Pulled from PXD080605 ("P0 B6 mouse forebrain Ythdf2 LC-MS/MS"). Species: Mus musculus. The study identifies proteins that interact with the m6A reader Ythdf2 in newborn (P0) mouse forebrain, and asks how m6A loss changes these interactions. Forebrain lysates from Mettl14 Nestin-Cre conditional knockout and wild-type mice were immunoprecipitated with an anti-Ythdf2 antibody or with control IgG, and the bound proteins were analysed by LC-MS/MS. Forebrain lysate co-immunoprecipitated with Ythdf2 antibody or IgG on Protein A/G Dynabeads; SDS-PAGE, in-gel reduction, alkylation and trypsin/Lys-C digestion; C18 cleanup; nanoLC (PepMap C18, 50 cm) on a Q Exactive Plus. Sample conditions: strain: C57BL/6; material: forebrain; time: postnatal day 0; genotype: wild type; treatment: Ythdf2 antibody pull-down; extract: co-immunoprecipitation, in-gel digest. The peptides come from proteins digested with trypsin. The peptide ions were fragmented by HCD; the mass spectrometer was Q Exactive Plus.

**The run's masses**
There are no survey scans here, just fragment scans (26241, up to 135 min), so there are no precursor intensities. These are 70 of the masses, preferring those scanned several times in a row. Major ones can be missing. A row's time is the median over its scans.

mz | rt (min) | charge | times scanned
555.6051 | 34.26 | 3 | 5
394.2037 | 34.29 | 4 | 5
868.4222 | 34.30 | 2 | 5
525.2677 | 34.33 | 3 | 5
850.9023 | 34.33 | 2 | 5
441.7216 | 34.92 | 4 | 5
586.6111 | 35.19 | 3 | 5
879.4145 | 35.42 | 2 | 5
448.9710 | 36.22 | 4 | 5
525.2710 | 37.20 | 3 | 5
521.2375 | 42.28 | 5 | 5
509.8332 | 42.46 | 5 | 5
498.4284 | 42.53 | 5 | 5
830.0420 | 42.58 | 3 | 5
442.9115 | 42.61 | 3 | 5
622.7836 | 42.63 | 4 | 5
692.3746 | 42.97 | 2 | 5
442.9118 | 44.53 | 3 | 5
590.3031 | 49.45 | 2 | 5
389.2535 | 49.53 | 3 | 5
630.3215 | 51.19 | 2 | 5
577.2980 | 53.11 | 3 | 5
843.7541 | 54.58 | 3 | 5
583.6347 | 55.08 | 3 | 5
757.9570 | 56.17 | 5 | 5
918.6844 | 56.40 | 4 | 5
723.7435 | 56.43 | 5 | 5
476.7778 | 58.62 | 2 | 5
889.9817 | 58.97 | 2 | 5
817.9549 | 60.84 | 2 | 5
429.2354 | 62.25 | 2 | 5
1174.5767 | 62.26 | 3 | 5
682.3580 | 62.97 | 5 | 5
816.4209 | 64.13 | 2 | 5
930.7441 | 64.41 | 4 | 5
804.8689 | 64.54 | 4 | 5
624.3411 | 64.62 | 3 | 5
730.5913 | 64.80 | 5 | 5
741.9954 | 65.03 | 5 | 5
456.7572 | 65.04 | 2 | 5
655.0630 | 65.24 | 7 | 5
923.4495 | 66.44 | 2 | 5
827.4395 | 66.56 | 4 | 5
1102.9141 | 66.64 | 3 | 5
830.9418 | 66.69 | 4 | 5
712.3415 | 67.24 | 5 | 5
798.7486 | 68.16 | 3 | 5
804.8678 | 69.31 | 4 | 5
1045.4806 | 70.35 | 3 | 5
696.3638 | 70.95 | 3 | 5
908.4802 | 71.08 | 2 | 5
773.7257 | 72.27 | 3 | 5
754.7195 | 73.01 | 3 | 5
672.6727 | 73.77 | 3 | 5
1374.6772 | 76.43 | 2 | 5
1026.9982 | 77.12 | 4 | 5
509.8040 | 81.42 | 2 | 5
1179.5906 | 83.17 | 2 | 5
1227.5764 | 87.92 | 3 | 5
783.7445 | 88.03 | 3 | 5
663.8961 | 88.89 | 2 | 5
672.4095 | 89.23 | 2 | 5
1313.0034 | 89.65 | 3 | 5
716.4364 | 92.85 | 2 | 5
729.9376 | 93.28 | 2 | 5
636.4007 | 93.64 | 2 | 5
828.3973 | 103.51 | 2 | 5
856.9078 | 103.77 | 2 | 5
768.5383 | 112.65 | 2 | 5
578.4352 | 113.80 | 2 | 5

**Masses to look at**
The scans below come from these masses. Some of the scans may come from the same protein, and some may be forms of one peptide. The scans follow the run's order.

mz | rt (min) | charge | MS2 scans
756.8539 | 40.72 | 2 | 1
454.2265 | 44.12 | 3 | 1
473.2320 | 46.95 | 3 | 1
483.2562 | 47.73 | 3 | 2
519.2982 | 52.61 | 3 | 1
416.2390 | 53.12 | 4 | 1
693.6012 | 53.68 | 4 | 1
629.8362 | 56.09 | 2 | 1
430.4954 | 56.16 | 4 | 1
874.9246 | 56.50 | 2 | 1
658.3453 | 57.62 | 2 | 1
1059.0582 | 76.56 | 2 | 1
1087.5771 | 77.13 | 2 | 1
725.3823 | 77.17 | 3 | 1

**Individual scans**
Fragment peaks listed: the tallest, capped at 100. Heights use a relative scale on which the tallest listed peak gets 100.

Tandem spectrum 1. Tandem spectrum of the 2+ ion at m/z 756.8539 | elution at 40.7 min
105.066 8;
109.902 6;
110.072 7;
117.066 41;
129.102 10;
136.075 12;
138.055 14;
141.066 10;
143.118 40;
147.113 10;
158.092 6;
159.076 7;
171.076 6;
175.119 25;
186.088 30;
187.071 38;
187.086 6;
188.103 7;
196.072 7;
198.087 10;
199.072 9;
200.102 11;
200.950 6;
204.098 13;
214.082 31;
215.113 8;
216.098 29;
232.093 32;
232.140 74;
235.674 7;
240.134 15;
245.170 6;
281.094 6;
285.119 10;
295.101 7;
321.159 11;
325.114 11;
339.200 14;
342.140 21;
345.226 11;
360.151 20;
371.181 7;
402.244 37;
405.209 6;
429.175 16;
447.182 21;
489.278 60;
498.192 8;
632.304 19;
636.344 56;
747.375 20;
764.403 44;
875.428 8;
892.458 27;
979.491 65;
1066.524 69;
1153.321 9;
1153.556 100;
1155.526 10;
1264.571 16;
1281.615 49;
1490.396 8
First choice: [+57.0215]-SSQSSSQQFSGIGR 0.70; something else 0.30
Protein: Probable ATP-dependent RNA helicase DDX17 (Ddx17, Q501J6), if the peptide is right
Peaks accounted for: 175.119 [y1+] | 232.140 [y2+] | 345.226 [y3+] | 402.244 [y4+] | 489.278 [y5+] | 636.344 [y6+] | 764.403 [y7+] | 892.458 [y8+] | 979.491 [y9+] | 1066.524 [y10+] | 1153.556 [y11+] | 1281.615 [y12+] | 232.093 [b2+] | 360.151 [b3+] | 447.182 [b4+] | 158.092 [y1-NH3+] | 215.113 [y2-NH3+] | 747.375 [y7-NH3+] | 875.428 [y8-NH3+] | 632.304 [y12-H2O++] | 214.082 [b2-H2O+] | 342.140 [b3-H2O+] | 429.175 [b4-H2O+] | 117.066 [a1+] | 204.098 [a2+] | 188.103 [internal SQ-CO] | 198.087 [internal SQ-H2O] | 216.098 [internal SQ]

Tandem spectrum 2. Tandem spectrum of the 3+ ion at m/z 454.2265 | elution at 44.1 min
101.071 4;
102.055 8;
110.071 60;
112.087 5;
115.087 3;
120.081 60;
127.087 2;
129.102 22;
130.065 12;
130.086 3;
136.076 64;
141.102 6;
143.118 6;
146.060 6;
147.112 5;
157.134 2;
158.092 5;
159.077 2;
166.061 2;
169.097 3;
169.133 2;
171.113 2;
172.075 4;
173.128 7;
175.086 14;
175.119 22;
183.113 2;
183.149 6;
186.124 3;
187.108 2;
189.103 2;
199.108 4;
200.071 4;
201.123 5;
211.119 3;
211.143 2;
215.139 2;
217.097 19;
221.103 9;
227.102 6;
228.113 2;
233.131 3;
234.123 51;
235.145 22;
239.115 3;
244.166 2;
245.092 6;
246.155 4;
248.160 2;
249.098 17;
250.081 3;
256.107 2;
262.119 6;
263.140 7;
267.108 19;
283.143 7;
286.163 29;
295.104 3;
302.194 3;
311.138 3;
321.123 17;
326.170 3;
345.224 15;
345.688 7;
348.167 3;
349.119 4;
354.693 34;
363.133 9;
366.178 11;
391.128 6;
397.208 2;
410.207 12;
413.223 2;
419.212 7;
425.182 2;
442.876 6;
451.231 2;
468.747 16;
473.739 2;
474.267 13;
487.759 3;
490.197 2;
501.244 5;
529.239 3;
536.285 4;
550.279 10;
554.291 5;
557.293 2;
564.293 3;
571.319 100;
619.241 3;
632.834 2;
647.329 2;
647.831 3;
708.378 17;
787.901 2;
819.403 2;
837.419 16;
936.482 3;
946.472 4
First choice: NFYVEHPEVAR 0.99
Protein: Probable ATP-dependent RNA helicase DDX17 (Ddx17, Q501J6)
Peaks accounted for: 175.119 [y1+] | 246.155 [y2+] | 345.224 [y3+] | 474.267 [y4+] | 571.319 [y5+] | 286.163 [y5++] | 708.378 [y6+] | 354.693 [y6++] | 837.419 [y7+] | 419.212 [y7++] | 936.482 [y8+] | 468.747 [y8++] | 550.279 [y9++] | 262.119 [b2+] | 425.182 [b3+] | 158.092 [y1-NH3+] | 554.291 [y5-NH3+] | 345.688 [y6-H2O++] | 819.403 [y7-H2O+] | 410.207 [y7-H2O++] | 245.092 [b2-NH3+] | 234.123 [a2+] | 143.118 [internal VA-CO] | 171.113 [internal VA] | 199.108 [internal PE-CO] | 227.102 [internal PE] | 235.145 [internal YV-CO] | 239.115 [internal EH-CO] | 249.098 [internal EH-H2O] | 263.140 [internal YV] | 267.108 [internal EH] | 283.143 [internal FY-CO] | 311.138 [internal FY] | 326.170 [internal PEV] | 348.167 [internal VEH-H2O] | 366.178 [internal VEH] | 397.208 [internal PEVA] | 529.239 [internal YVEH] | 102.055 [immonium E] | 110.071 [immonium H] | 112.087 [immonium R-NH3] | 120.081 [immonium F] | 136.076 [immonium Y]

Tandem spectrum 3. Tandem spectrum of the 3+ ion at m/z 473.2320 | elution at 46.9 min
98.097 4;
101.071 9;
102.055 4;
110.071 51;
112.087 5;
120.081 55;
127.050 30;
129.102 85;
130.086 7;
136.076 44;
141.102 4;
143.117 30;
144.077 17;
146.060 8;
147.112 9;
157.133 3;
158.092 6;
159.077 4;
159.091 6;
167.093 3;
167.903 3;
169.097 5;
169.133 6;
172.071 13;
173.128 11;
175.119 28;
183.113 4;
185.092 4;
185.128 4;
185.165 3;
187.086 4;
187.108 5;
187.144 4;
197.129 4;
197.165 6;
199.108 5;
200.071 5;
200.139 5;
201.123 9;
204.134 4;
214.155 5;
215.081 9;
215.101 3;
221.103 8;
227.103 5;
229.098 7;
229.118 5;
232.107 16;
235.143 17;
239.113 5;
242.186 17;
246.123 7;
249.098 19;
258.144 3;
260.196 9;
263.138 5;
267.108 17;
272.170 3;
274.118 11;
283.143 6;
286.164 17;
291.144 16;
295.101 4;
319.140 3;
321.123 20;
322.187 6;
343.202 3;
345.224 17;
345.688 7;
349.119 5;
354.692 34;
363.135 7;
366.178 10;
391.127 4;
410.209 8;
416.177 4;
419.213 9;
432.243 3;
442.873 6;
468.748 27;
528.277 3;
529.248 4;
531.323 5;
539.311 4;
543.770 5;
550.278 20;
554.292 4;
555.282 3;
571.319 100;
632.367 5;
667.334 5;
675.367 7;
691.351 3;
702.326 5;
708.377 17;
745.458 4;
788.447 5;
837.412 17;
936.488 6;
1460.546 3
Compared with scan 2, the neutral mass is about 57.02 Da heavier. Recurring here: scan 2's y5++, y6+, y6++, y7+, y7++, y8+, y8++ and y9++. Shifted by that mass: scan 2's b2+ to 319.140.
First choice: [+57.0215]-NFYVEHPEVAR 0.90
Protein: Probable ATP-dependent RNA helicase DDX17 (Ddx17, Q501J6)
Peaks accounted for: 175.119 [y1+] | 345.224 [y3+] | 571.319 [y5+] | 286.164 [y5++] | 708.377 [y6+] | 354.692 [y6++] | 837.412 [y7+] | 419.213 [y7++] | 936.488 [y8+] | 468.748 [y8++] | 550.278 [y9++] | 172.071 [b1+] | 319.140 [b2+] | 158.092 [y1-NH3+] | 554.292 [y5-NH3+] | 691.351 [y6-NH3+] | 345.688 [y6-H2O++] | 410.209 [y7-H2O++] | 144.077 [a1+] | 291.144 [a2+] | 199.108 [internal PE-CO] | 201.123 [internal VE-CO] | 227.103 [internal PE] | 229.118 [internal VE] | 235.143 [internal YV-CO] | 239.113 [internal EH-CO] | 249.098 [internal EH-H2O] | 263.138 [internal YV] | 267.108 [internal EH] | 366.178 [internal VEH] | 102.055 [immonium E] | 110.071 [immonium H] | 112.087 [immonium R-NH3] | 120.081 [immonium F] | 136.076 [immonium Y]

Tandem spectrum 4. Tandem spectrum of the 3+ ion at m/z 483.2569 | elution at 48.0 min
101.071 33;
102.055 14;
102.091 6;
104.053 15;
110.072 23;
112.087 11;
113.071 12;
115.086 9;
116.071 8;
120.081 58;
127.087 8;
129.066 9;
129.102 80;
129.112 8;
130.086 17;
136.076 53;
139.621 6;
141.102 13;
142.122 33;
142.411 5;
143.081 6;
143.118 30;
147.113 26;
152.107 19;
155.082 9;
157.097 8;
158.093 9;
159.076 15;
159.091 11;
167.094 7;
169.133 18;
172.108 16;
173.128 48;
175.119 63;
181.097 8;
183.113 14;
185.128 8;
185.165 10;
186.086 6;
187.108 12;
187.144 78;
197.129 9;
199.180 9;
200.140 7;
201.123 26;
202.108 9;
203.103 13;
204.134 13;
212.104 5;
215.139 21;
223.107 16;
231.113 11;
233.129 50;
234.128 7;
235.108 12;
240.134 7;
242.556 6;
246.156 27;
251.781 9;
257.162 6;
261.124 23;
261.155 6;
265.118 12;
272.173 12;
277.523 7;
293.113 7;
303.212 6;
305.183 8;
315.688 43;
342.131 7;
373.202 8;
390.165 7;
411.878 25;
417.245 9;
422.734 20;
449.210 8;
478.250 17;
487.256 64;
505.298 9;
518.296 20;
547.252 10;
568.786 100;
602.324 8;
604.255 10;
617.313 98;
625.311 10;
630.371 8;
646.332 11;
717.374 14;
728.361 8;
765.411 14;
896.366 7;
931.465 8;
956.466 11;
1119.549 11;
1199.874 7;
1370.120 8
First choice: LTPYEVDE[+57.0215]LRR 0.70; something else 0.30
Protein: Probable ATP-dependent RNA helicase DDX17 (Ddx17, Q501J6), if the peptide is right
Peaks accounted for: 175.119 [y1+] | 630.371 [y4+] | 315.688 [y4++] | 373.202 [y5++] | 422.734 [y6++] | 487.256 [y7++] | 568.786 [y8++] | 617.313 [y9++] | 411.878 [y9+++] | 215.139 [b2+] | 158.093 [y1-NH3+] | 728.361 [y5-NH3+] | 478.250 [y7-H2O++] | 1119.549 [y8-NH3+] | 197.129 [b2-H2O+] | 187.144 [a2+] | 390.165 [internal PYE] | 102.055 [immonium E] | 112.087 [immonium R-NH3] | 129.112 [immonium R] | 136.076 [immonium Y]

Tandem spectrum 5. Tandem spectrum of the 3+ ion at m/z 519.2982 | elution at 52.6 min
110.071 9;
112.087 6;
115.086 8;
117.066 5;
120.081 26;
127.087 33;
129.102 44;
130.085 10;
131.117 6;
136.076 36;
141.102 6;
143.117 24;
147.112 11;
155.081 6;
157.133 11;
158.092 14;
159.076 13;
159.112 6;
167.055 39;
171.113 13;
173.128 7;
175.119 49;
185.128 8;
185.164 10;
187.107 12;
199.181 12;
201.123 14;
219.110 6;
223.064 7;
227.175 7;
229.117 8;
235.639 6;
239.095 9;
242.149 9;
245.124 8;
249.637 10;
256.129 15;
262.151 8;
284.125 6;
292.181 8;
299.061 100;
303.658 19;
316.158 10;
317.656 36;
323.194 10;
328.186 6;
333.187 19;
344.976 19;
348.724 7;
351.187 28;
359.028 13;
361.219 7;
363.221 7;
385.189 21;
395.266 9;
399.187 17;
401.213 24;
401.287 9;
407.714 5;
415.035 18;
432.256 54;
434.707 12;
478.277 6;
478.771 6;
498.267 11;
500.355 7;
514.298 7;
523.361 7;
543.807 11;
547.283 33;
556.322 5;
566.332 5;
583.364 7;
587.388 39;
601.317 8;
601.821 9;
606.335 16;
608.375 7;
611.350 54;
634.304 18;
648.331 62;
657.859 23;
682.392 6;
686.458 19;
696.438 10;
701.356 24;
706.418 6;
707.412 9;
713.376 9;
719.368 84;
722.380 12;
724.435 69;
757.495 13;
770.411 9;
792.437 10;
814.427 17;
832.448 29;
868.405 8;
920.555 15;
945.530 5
First choice: [+57.0215]-SGKAPILIATDVASR 0.65; something else 0.35
Protein: Probable ATP-dependent RNA helicase DDX17 (Ddx17, Q501J6), if the peptide is right
Peaks accounted for: 175.119 [y1+] | 262.151 [y2+] | 333.187 [y3+] | 432.256 [y4+] | 547.283 [y5+] | 648.331 [y6+] | 719.368 [y7+] | 832.448 [y8+] | 945.530 [y9+] | 706.418 [y14++] | 401.213 [b4+] | 498.267 [b5+] | 249.637 [b5++] | 611.350 [b6+] | 724.435 [b7+] | 158.092 [y1-NH3+] | 245.124 [y2-NH3+] | 316.158 [y3-NH3+] | 701.356 [y7-H2O+] | 707.412 [b7-NH3+] | 117.066 [a1+] | 696.438 [a7+] | 395.266 [internal APIL] | 112.087 [immonium R-NH3]

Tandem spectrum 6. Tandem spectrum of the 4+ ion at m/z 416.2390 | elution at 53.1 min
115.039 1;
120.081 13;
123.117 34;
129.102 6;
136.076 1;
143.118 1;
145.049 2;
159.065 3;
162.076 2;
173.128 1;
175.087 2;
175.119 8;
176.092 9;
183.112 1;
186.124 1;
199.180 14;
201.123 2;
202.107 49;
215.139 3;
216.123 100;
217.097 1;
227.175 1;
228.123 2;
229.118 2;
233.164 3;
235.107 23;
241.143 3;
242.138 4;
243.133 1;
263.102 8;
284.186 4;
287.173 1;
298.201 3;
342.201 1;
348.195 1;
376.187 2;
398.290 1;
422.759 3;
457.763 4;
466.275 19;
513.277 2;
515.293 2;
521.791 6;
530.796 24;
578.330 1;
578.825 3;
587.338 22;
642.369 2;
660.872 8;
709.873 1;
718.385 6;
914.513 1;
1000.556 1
First choice: LIDFLESGKTNLRR 0.99
Protein: Probable ATP-dependent RNA helicase DDX17 (Ddx17, Q501J6)
Peaks accounted for: 175.119 [y1+] | 422.759 [y7++] | 466.275 [y8++] | 530.796 [y9++] | 587.338 [y10++] | 660.872 [y11++] | 718.385 [y12++] | 227.175 [b2+] | 342.201 [b3+] | 642.369 [y5-NH3+] | 914.513 [y8-NH3+] | 457.763 [y8-NH3++] | 521.791 [y9-H2O++] | 578.330 [y10-H2O++] | 578.825 [y10-NH3++] | 709.873 [y12-NH3++] | 199.180 [a2+] | 287.173 [internal GKT] | 376.187 [internal IDF] | 120.081 [immonium F]

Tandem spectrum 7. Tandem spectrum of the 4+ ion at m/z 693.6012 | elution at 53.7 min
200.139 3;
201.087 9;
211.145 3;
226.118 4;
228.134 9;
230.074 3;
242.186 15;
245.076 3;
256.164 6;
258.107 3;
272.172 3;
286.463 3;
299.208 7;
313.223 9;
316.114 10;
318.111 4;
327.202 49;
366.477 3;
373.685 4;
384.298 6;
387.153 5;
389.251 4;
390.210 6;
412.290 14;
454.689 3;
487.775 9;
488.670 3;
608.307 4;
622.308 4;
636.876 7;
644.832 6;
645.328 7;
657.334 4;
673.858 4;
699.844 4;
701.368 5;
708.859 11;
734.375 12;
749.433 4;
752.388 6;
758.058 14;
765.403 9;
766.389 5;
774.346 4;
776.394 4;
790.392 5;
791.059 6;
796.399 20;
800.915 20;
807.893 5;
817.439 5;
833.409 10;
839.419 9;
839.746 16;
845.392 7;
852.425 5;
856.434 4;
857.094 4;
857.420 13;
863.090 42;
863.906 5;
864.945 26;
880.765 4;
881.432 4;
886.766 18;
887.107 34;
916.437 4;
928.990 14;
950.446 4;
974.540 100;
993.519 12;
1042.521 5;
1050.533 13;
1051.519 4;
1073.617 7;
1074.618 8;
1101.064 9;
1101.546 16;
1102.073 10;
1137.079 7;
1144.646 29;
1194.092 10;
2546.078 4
First choice: LAAEDATNEKQALQGEREGLEETLR 0.99
Protein: Neurofilament light polypeptide (Nefl, P08551)
Peaks accounted for: 389.251 [y3+] | 817.439 [y7+] | 644.832 [y11++] | 708.859 [y12++] | 765.403 [y13++] | 800.915 [y14++] | 864.945 [y15++] | 928.990 [y16++] | 993.519 [y17++] | 1050.533 [y18++] | 1101.064 [y19++] | 734.375 [y19+++] | 758.058 [y20+++] | 1194.092 [y21++] | 796.399 [y21+++] | 839.419 [y22+++] | 863.090 [y23+++] | 886.766 [y24+++] | 256.164 [b3+] | 699.844 [y12-H2O++] | 856.434 [y15-NH3++] | 316.114 [internal AED] | 387.153 [internal AAED] | 645.328 [y11++ isotope] | 839.746 [y22+++ isotope] | 887.107 [y24+++ isotope]

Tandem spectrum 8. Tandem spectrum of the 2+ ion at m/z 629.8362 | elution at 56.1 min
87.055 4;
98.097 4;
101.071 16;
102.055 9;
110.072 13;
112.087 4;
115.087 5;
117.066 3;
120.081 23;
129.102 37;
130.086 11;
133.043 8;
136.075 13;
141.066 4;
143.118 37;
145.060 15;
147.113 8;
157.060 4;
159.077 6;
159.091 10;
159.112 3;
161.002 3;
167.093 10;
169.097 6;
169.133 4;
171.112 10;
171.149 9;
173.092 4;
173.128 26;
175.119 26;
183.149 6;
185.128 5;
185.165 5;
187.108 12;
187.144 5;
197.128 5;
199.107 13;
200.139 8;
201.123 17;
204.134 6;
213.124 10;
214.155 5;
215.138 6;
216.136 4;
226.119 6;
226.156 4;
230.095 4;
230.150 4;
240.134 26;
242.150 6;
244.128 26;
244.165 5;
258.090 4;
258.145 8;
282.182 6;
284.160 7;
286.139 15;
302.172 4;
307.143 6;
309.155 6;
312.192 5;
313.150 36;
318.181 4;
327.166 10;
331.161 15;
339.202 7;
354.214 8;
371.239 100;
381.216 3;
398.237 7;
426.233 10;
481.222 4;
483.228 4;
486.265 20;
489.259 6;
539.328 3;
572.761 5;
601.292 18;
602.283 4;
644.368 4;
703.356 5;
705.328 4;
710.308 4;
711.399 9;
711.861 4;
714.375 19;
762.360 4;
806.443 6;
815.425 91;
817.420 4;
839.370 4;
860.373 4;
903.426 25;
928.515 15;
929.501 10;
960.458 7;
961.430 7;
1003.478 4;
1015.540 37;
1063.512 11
First choice: SGVSITIDDPVR 0.99
Protein: Apoptotic chromatin condensation inducer in the nucleus (Acin1, Q9JIX8)
Peaks accounted for: 175.119 [y1+] | 371.239 [y3+] | 486.265 [y4+] | 601.292 [y5+] | 714.375 [y6+] | 815.425 [y7+] | 928.515 [y8+] | 1015.540 [y9+] | 145.060 [b2+] | 244.128 [b3+] | 331.161 [b4+] | 354.214 [y3-NH3+] | 226.119 [b3-H2O+] | 313.150 [b4-H2O+] | 426.233 [b5-H2O+] | 117.066 [a2+] | 216.136 [a3+] | 159.112 [internal VS-CO] | 169.097 [internal VS-H2O] | 169.133 [internal PV-CO] | 173.128 [internal SI-CO] | 187.108 [internal VS] | 187.144 [internal IT-CO] | 197.128 [internal PV] | 201.123 [internal SI] | 215.138 [internal IT] | 284.160 [internal SIT-H2O] | 302.172 [internal SIT] | 112.087 [immonium R-NH3]

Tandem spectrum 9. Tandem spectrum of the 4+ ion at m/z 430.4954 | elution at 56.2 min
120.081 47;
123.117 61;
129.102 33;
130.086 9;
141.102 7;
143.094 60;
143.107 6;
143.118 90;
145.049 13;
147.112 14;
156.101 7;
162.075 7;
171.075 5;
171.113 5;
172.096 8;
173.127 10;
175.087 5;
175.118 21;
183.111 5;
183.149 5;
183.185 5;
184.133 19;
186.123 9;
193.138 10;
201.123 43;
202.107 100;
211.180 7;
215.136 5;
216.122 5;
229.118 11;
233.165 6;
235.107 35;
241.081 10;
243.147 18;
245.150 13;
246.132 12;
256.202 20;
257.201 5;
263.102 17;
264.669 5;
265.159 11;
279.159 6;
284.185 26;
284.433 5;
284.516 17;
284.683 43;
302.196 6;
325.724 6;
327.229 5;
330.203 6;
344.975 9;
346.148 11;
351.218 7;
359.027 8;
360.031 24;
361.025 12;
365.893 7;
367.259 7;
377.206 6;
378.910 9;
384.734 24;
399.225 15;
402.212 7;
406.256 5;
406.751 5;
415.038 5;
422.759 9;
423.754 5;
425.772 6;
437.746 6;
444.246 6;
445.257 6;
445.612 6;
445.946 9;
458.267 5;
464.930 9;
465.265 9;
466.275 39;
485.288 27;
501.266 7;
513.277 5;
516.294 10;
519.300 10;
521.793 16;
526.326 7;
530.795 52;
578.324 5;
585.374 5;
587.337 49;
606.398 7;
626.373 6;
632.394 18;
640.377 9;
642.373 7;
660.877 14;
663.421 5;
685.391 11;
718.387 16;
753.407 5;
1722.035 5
Compared with scan 6, this peptide measures about 57.03 Da heavier. The peaks in common include scan 6's y1+, y7++, y8++, y10++, y11++ and y12++. Moved by the same mass: scan 6's b3+ to 399.225.
First choice: [+57.0215]-LIDFLESGKTNLRR 0.85; something else 0.15
Protein: Probable ATP-dependent RNA helicase DDX17 (Ddx17, Q501J6)
Peaks accounted for: 175.118 [y1+] | 330.203 [y5++] | 422.759 [y7++] | 466.275 [y8++] | 587.337 [y10++] | 660.877 [y11++] | 718.387 [y12++] | 171.113 [b1+] | 399.225 [b3+] | 530.795 [b9++] | 642.373 [y5-NH3+] | 521.793 [y9-H2O++] | 578.324 [y10-H2O++] | 143.118 [a1+] | 256.202 [a2+] | 120.081 [immonium F]

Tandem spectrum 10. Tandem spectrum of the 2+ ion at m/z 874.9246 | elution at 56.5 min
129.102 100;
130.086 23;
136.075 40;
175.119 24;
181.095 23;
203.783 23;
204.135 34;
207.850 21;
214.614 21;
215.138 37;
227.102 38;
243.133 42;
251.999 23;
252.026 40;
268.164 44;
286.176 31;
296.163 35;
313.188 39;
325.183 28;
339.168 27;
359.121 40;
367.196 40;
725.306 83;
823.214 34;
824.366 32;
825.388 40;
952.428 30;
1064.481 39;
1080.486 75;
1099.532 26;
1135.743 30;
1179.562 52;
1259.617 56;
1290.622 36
First choice: ELAQQVQQVAD[+57.0215]DYGK 0.35; ELAQQVQQVADD[+57.0215]YGK 0.35; something else 0.30
Protein: Probable ATP-dependent RNA helicase DDX17 (Ddx17, Q501J6), if the peptide is right
Peaks accounted for, assuming the first: 204.135 [y2+] | 367.196 [y3+] | 725.306 [y6+] | 824.366 [y7+] | 952.428 [y8+] | 1080.486 [y9+] | 1179.562 [y10+] | 243.133 [b2+] | 129.102 [y1-H2O+] | 130.086 [y1-NH3+] | 296.163 [b3-H2O+] | 215.138 [a2+] | 286.176 [a3+] | 313.188 [internal LAQ] | 359.121 [internal AD[+57.0215]D] | 136.075 [immonium Y]

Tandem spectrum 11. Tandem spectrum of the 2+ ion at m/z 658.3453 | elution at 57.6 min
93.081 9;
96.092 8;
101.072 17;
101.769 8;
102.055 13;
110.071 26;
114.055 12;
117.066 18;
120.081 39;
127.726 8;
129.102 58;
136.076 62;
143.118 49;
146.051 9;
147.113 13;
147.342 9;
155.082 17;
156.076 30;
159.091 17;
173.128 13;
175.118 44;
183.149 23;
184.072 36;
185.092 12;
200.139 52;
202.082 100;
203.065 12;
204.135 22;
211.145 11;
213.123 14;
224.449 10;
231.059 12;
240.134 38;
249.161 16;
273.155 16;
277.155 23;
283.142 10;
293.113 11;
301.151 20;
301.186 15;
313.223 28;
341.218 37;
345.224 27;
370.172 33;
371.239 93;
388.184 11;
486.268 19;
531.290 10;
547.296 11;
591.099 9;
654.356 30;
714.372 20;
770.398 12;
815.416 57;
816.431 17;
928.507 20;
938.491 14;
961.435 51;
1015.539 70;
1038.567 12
Against scan 8, this peptide measures about 57.02 Da heavier. Recurring here: that scan's y1+, y3+, y4+, y6+, y7+, y8+ and y9+. Moved by the same mass: scan 8's b2+ to 202.082, b3+ to 301.151, b4+ to 388.184.
First choice: [+57.0215]-SGVSITIDDPVR 0.70; something else 0.30
Protein: Apoptotic chromatin condensation inducer in the nucleus (Acin1, Q9JIX8), if the peptide is right
Peaks accounted for: 175.118 [y1+] | 371.239 [y3+] | 486.268 [y4+] | 714.372 [y6+] | 815.416 [y7+] | 928.507 [y8+] | 1015.539 [y9+] | 202.082 [b2+] | 301.151 [b3+] | 388.184 [b4+] | 184.072 [b2-H2O+] | 283.142 [b3-H2O+] | 370.172 [b4-H2O+] | 117.066 [a1+] | 273.155 [a3+]

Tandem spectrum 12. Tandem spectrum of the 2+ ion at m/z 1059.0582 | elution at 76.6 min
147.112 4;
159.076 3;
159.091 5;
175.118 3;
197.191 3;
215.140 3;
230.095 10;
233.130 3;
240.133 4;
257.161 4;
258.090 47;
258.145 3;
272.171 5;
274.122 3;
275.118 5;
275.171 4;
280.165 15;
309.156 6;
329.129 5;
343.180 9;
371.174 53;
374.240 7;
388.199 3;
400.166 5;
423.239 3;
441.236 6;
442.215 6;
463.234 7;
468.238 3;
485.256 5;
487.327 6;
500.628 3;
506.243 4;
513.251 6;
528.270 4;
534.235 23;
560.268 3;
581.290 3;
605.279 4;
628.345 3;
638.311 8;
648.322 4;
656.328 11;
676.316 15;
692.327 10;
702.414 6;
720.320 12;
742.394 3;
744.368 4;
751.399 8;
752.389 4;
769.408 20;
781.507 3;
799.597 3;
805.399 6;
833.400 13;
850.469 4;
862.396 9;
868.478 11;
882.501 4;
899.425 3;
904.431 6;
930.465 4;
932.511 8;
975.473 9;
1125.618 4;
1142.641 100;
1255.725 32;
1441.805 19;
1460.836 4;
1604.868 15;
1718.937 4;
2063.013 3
First choice: AAPC[+57.0215]IYWLPLTESQIVQK 0.99
Protein: Apoptotic chromatin condensation inducer in the nucleus (Acin1, Q9JIX8)
Peaks accounted for: 147.112 [y1+] | 275.171 [y2+] | 374.240 [y3+] | 487.327 [y4+] | 702.414 [y6+] | 932.511 [y8+] | 1142.641 [y10+] | 1255.725 [y11+] | 1441.805 [y12+] | 1604.868 [y13+] | 240.133 [b3+] | 400.166 [b4+] | 513.251 [b5+] | 676.316 [b6+] | 862.396 [b7+] | 975.473 [b8+] | 257.161 [y2-H2O+] | 258.145 [y2-NH3+] | 1125.618 [y10-NH3+] | 850.469 [y14-H2O++] | 485.256 [a5+] | 329.129 [internal APC[+57.0215]] | 371.174 [internal PC[+57.0215]I] | 441.236 [internal PLTE] | 442.215 [internal APC[+57.0215]I] | 463.234 [internal IYW] | 528.270 [internal PLTES] | 534.235 [internal PC[+57.0215]IY] | 656.328 [internal PLTESQ] | 720.320 [internal PC[+57.0215]IYW] | 833.400 [internal PC[+57.0215]IYWL] | 159.091 [immonium W]

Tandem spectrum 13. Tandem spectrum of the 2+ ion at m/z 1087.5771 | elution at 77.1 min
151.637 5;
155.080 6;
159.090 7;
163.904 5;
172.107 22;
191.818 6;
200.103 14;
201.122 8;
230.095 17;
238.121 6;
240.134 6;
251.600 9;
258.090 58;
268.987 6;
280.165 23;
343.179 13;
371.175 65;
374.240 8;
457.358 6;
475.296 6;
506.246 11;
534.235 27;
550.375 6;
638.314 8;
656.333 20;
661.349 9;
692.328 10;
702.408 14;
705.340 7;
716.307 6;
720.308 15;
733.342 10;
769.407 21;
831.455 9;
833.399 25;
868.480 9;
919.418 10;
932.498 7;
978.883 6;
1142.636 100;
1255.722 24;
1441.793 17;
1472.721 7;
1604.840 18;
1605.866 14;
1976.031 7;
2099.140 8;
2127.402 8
First choice: [+57.0215]-AAPC[+57.0215]IYWLPLTESQIVQK 0.30; something else 0.70
Protein: Apoptotic chromatin condensation inducer in the nucleus (Acin1, Q9JIX8), if the peptide is right
Peaks accounted for: 374.240 [y3+] | 702.408 [y6+] | 831.455 [y7+] | 932.498 [y8+] | 1142.636 [y10+] | 1255.722 [y11+] | 1441.793 [y12+] | 1604.840 [y13+] | 200.103 [b2+] | 733.342 [b6+] | 919.418 [b7+] | 1472.721 [b12+] | 172.107 [a2+] | 705.340 [a6+] | 371.175 [internal PC[+57.0215]I] | 534.235 [internal PC[+57.0215]IY] | 833.399 [internal PC[+57.0215]IYWL] | 159.090 [immonium W]

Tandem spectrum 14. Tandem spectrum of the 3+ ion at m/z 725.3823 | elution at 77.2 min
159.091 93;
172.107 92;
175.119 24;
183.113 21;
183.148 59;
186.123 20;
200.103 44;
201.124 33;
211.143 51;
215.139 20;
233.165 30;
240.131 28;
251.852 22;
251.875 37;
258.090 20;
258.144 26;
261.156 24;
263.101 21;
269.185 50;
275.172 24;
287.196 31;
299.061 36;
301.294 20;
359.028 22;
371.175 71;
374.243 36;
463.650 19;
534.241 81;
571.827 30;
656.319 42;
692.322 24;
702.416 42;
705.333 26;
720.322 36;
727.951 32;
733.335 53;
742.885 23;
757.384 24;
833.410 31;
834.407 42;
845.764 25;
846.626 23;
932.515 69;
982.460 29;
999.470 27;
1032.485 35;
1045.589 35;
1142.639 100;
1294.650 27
First choice: [+57.0215]-AAPC[+57.0215]IYWLPLTESQIVQK 0.30; something else 0.70
Protein: Apoptotic chromatin condensation inducer in the nucleus (Acin1, Q9JIX8), if the peptide is right
Peaks accounted for: 275.172 [y2+] | 374.243 [y3+] | 702.416 [y6+] | 932.515 [y8+] | 1045.589 [y9+] | 1142.639 [y10+] | 571.827 [y10++] | 200.103 [b2+] | 733.335 [b6+] | 1032.485 [b8+] | 258.144 [y2-NH3+] | 172.107 [a2+] | 371.175 [internal PC[+57.0215]I] | 534.241 [internal PC[+57.0215]IY] | 720.322 [internal PC[+57.0215]IYW] | 159.091 [immonium W]

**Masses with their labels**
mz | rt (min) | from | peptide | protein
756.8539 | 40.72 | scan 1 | [+57.0215]-SSQSSSQQFSGIGR (uncertain) | Ddx17, if the peptide is right
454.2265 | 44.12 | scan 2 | NFYVEHPEVAR | Ddx17
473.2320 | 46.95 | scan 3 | [+57.0215]-NFYVEHPEVAR | Ddx17
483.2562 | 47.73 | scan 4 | LTPYEVDE[+57.0215]LRR (uncertain) | Ddx17, if the peptide is right
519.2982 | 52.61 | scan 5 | [+57.0215]-SGKAPILIATDVASR (uncertain) | Ddx17, if the peptide is right
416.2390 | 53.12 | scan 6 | LIDFLESGKTNLRR | Ddx17
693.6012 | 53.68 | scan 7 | LAAEDATNEKQALQGEREGLEETLR | Nefl
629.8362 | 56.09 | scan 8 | SGVSITIDDPVR | Acin1
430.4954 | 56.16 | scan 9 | [+57.0215]-LIDFLESGKTNLRR | Ddx17
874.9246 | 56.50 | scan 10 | ELAQQVQQVAD[+57.0215]DYGK (only a guess) | Ddx17, if the peptide is right
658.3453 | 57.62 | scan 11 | [+57.0215]-SGVSITIDDPVR (uncertain) | Acin1, if the peptide is right
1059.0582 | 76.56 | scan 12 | AAPC[+57.0215]IYWLPLTESQIVQK | Acin1
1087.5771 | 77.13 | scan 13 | [+57.0215]-AAPC[+57.0215]IYWLPLTESQIVQK (only a guess) | Acin1, if the peptide is right
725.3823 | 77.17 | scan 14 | [+57.0215]-AAPC[+57.0215]IYWLPLTESQIVQK (only a guess) | Acin1, if the peptide is right

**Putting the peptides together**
- Scans 2, 3, 6 and 9: 2 peptides of Probable ATP-dependent RNA helicase DDX17 (Ddx17, Q501J6). These scans cover residues 54-64 and 226-239 of its 650 residues. Scans 1, 4, 5 and 10 may belong here too.
- Scans 8 and 12: 2 peptides of Apoptotic chromatin condensation inducer in the nucleus (Acin1, Q9JIX8). These scans cover residues 986-997 and 1219-1236 of its 1338 residues. Scans 11, 13 and 14 may belong here too.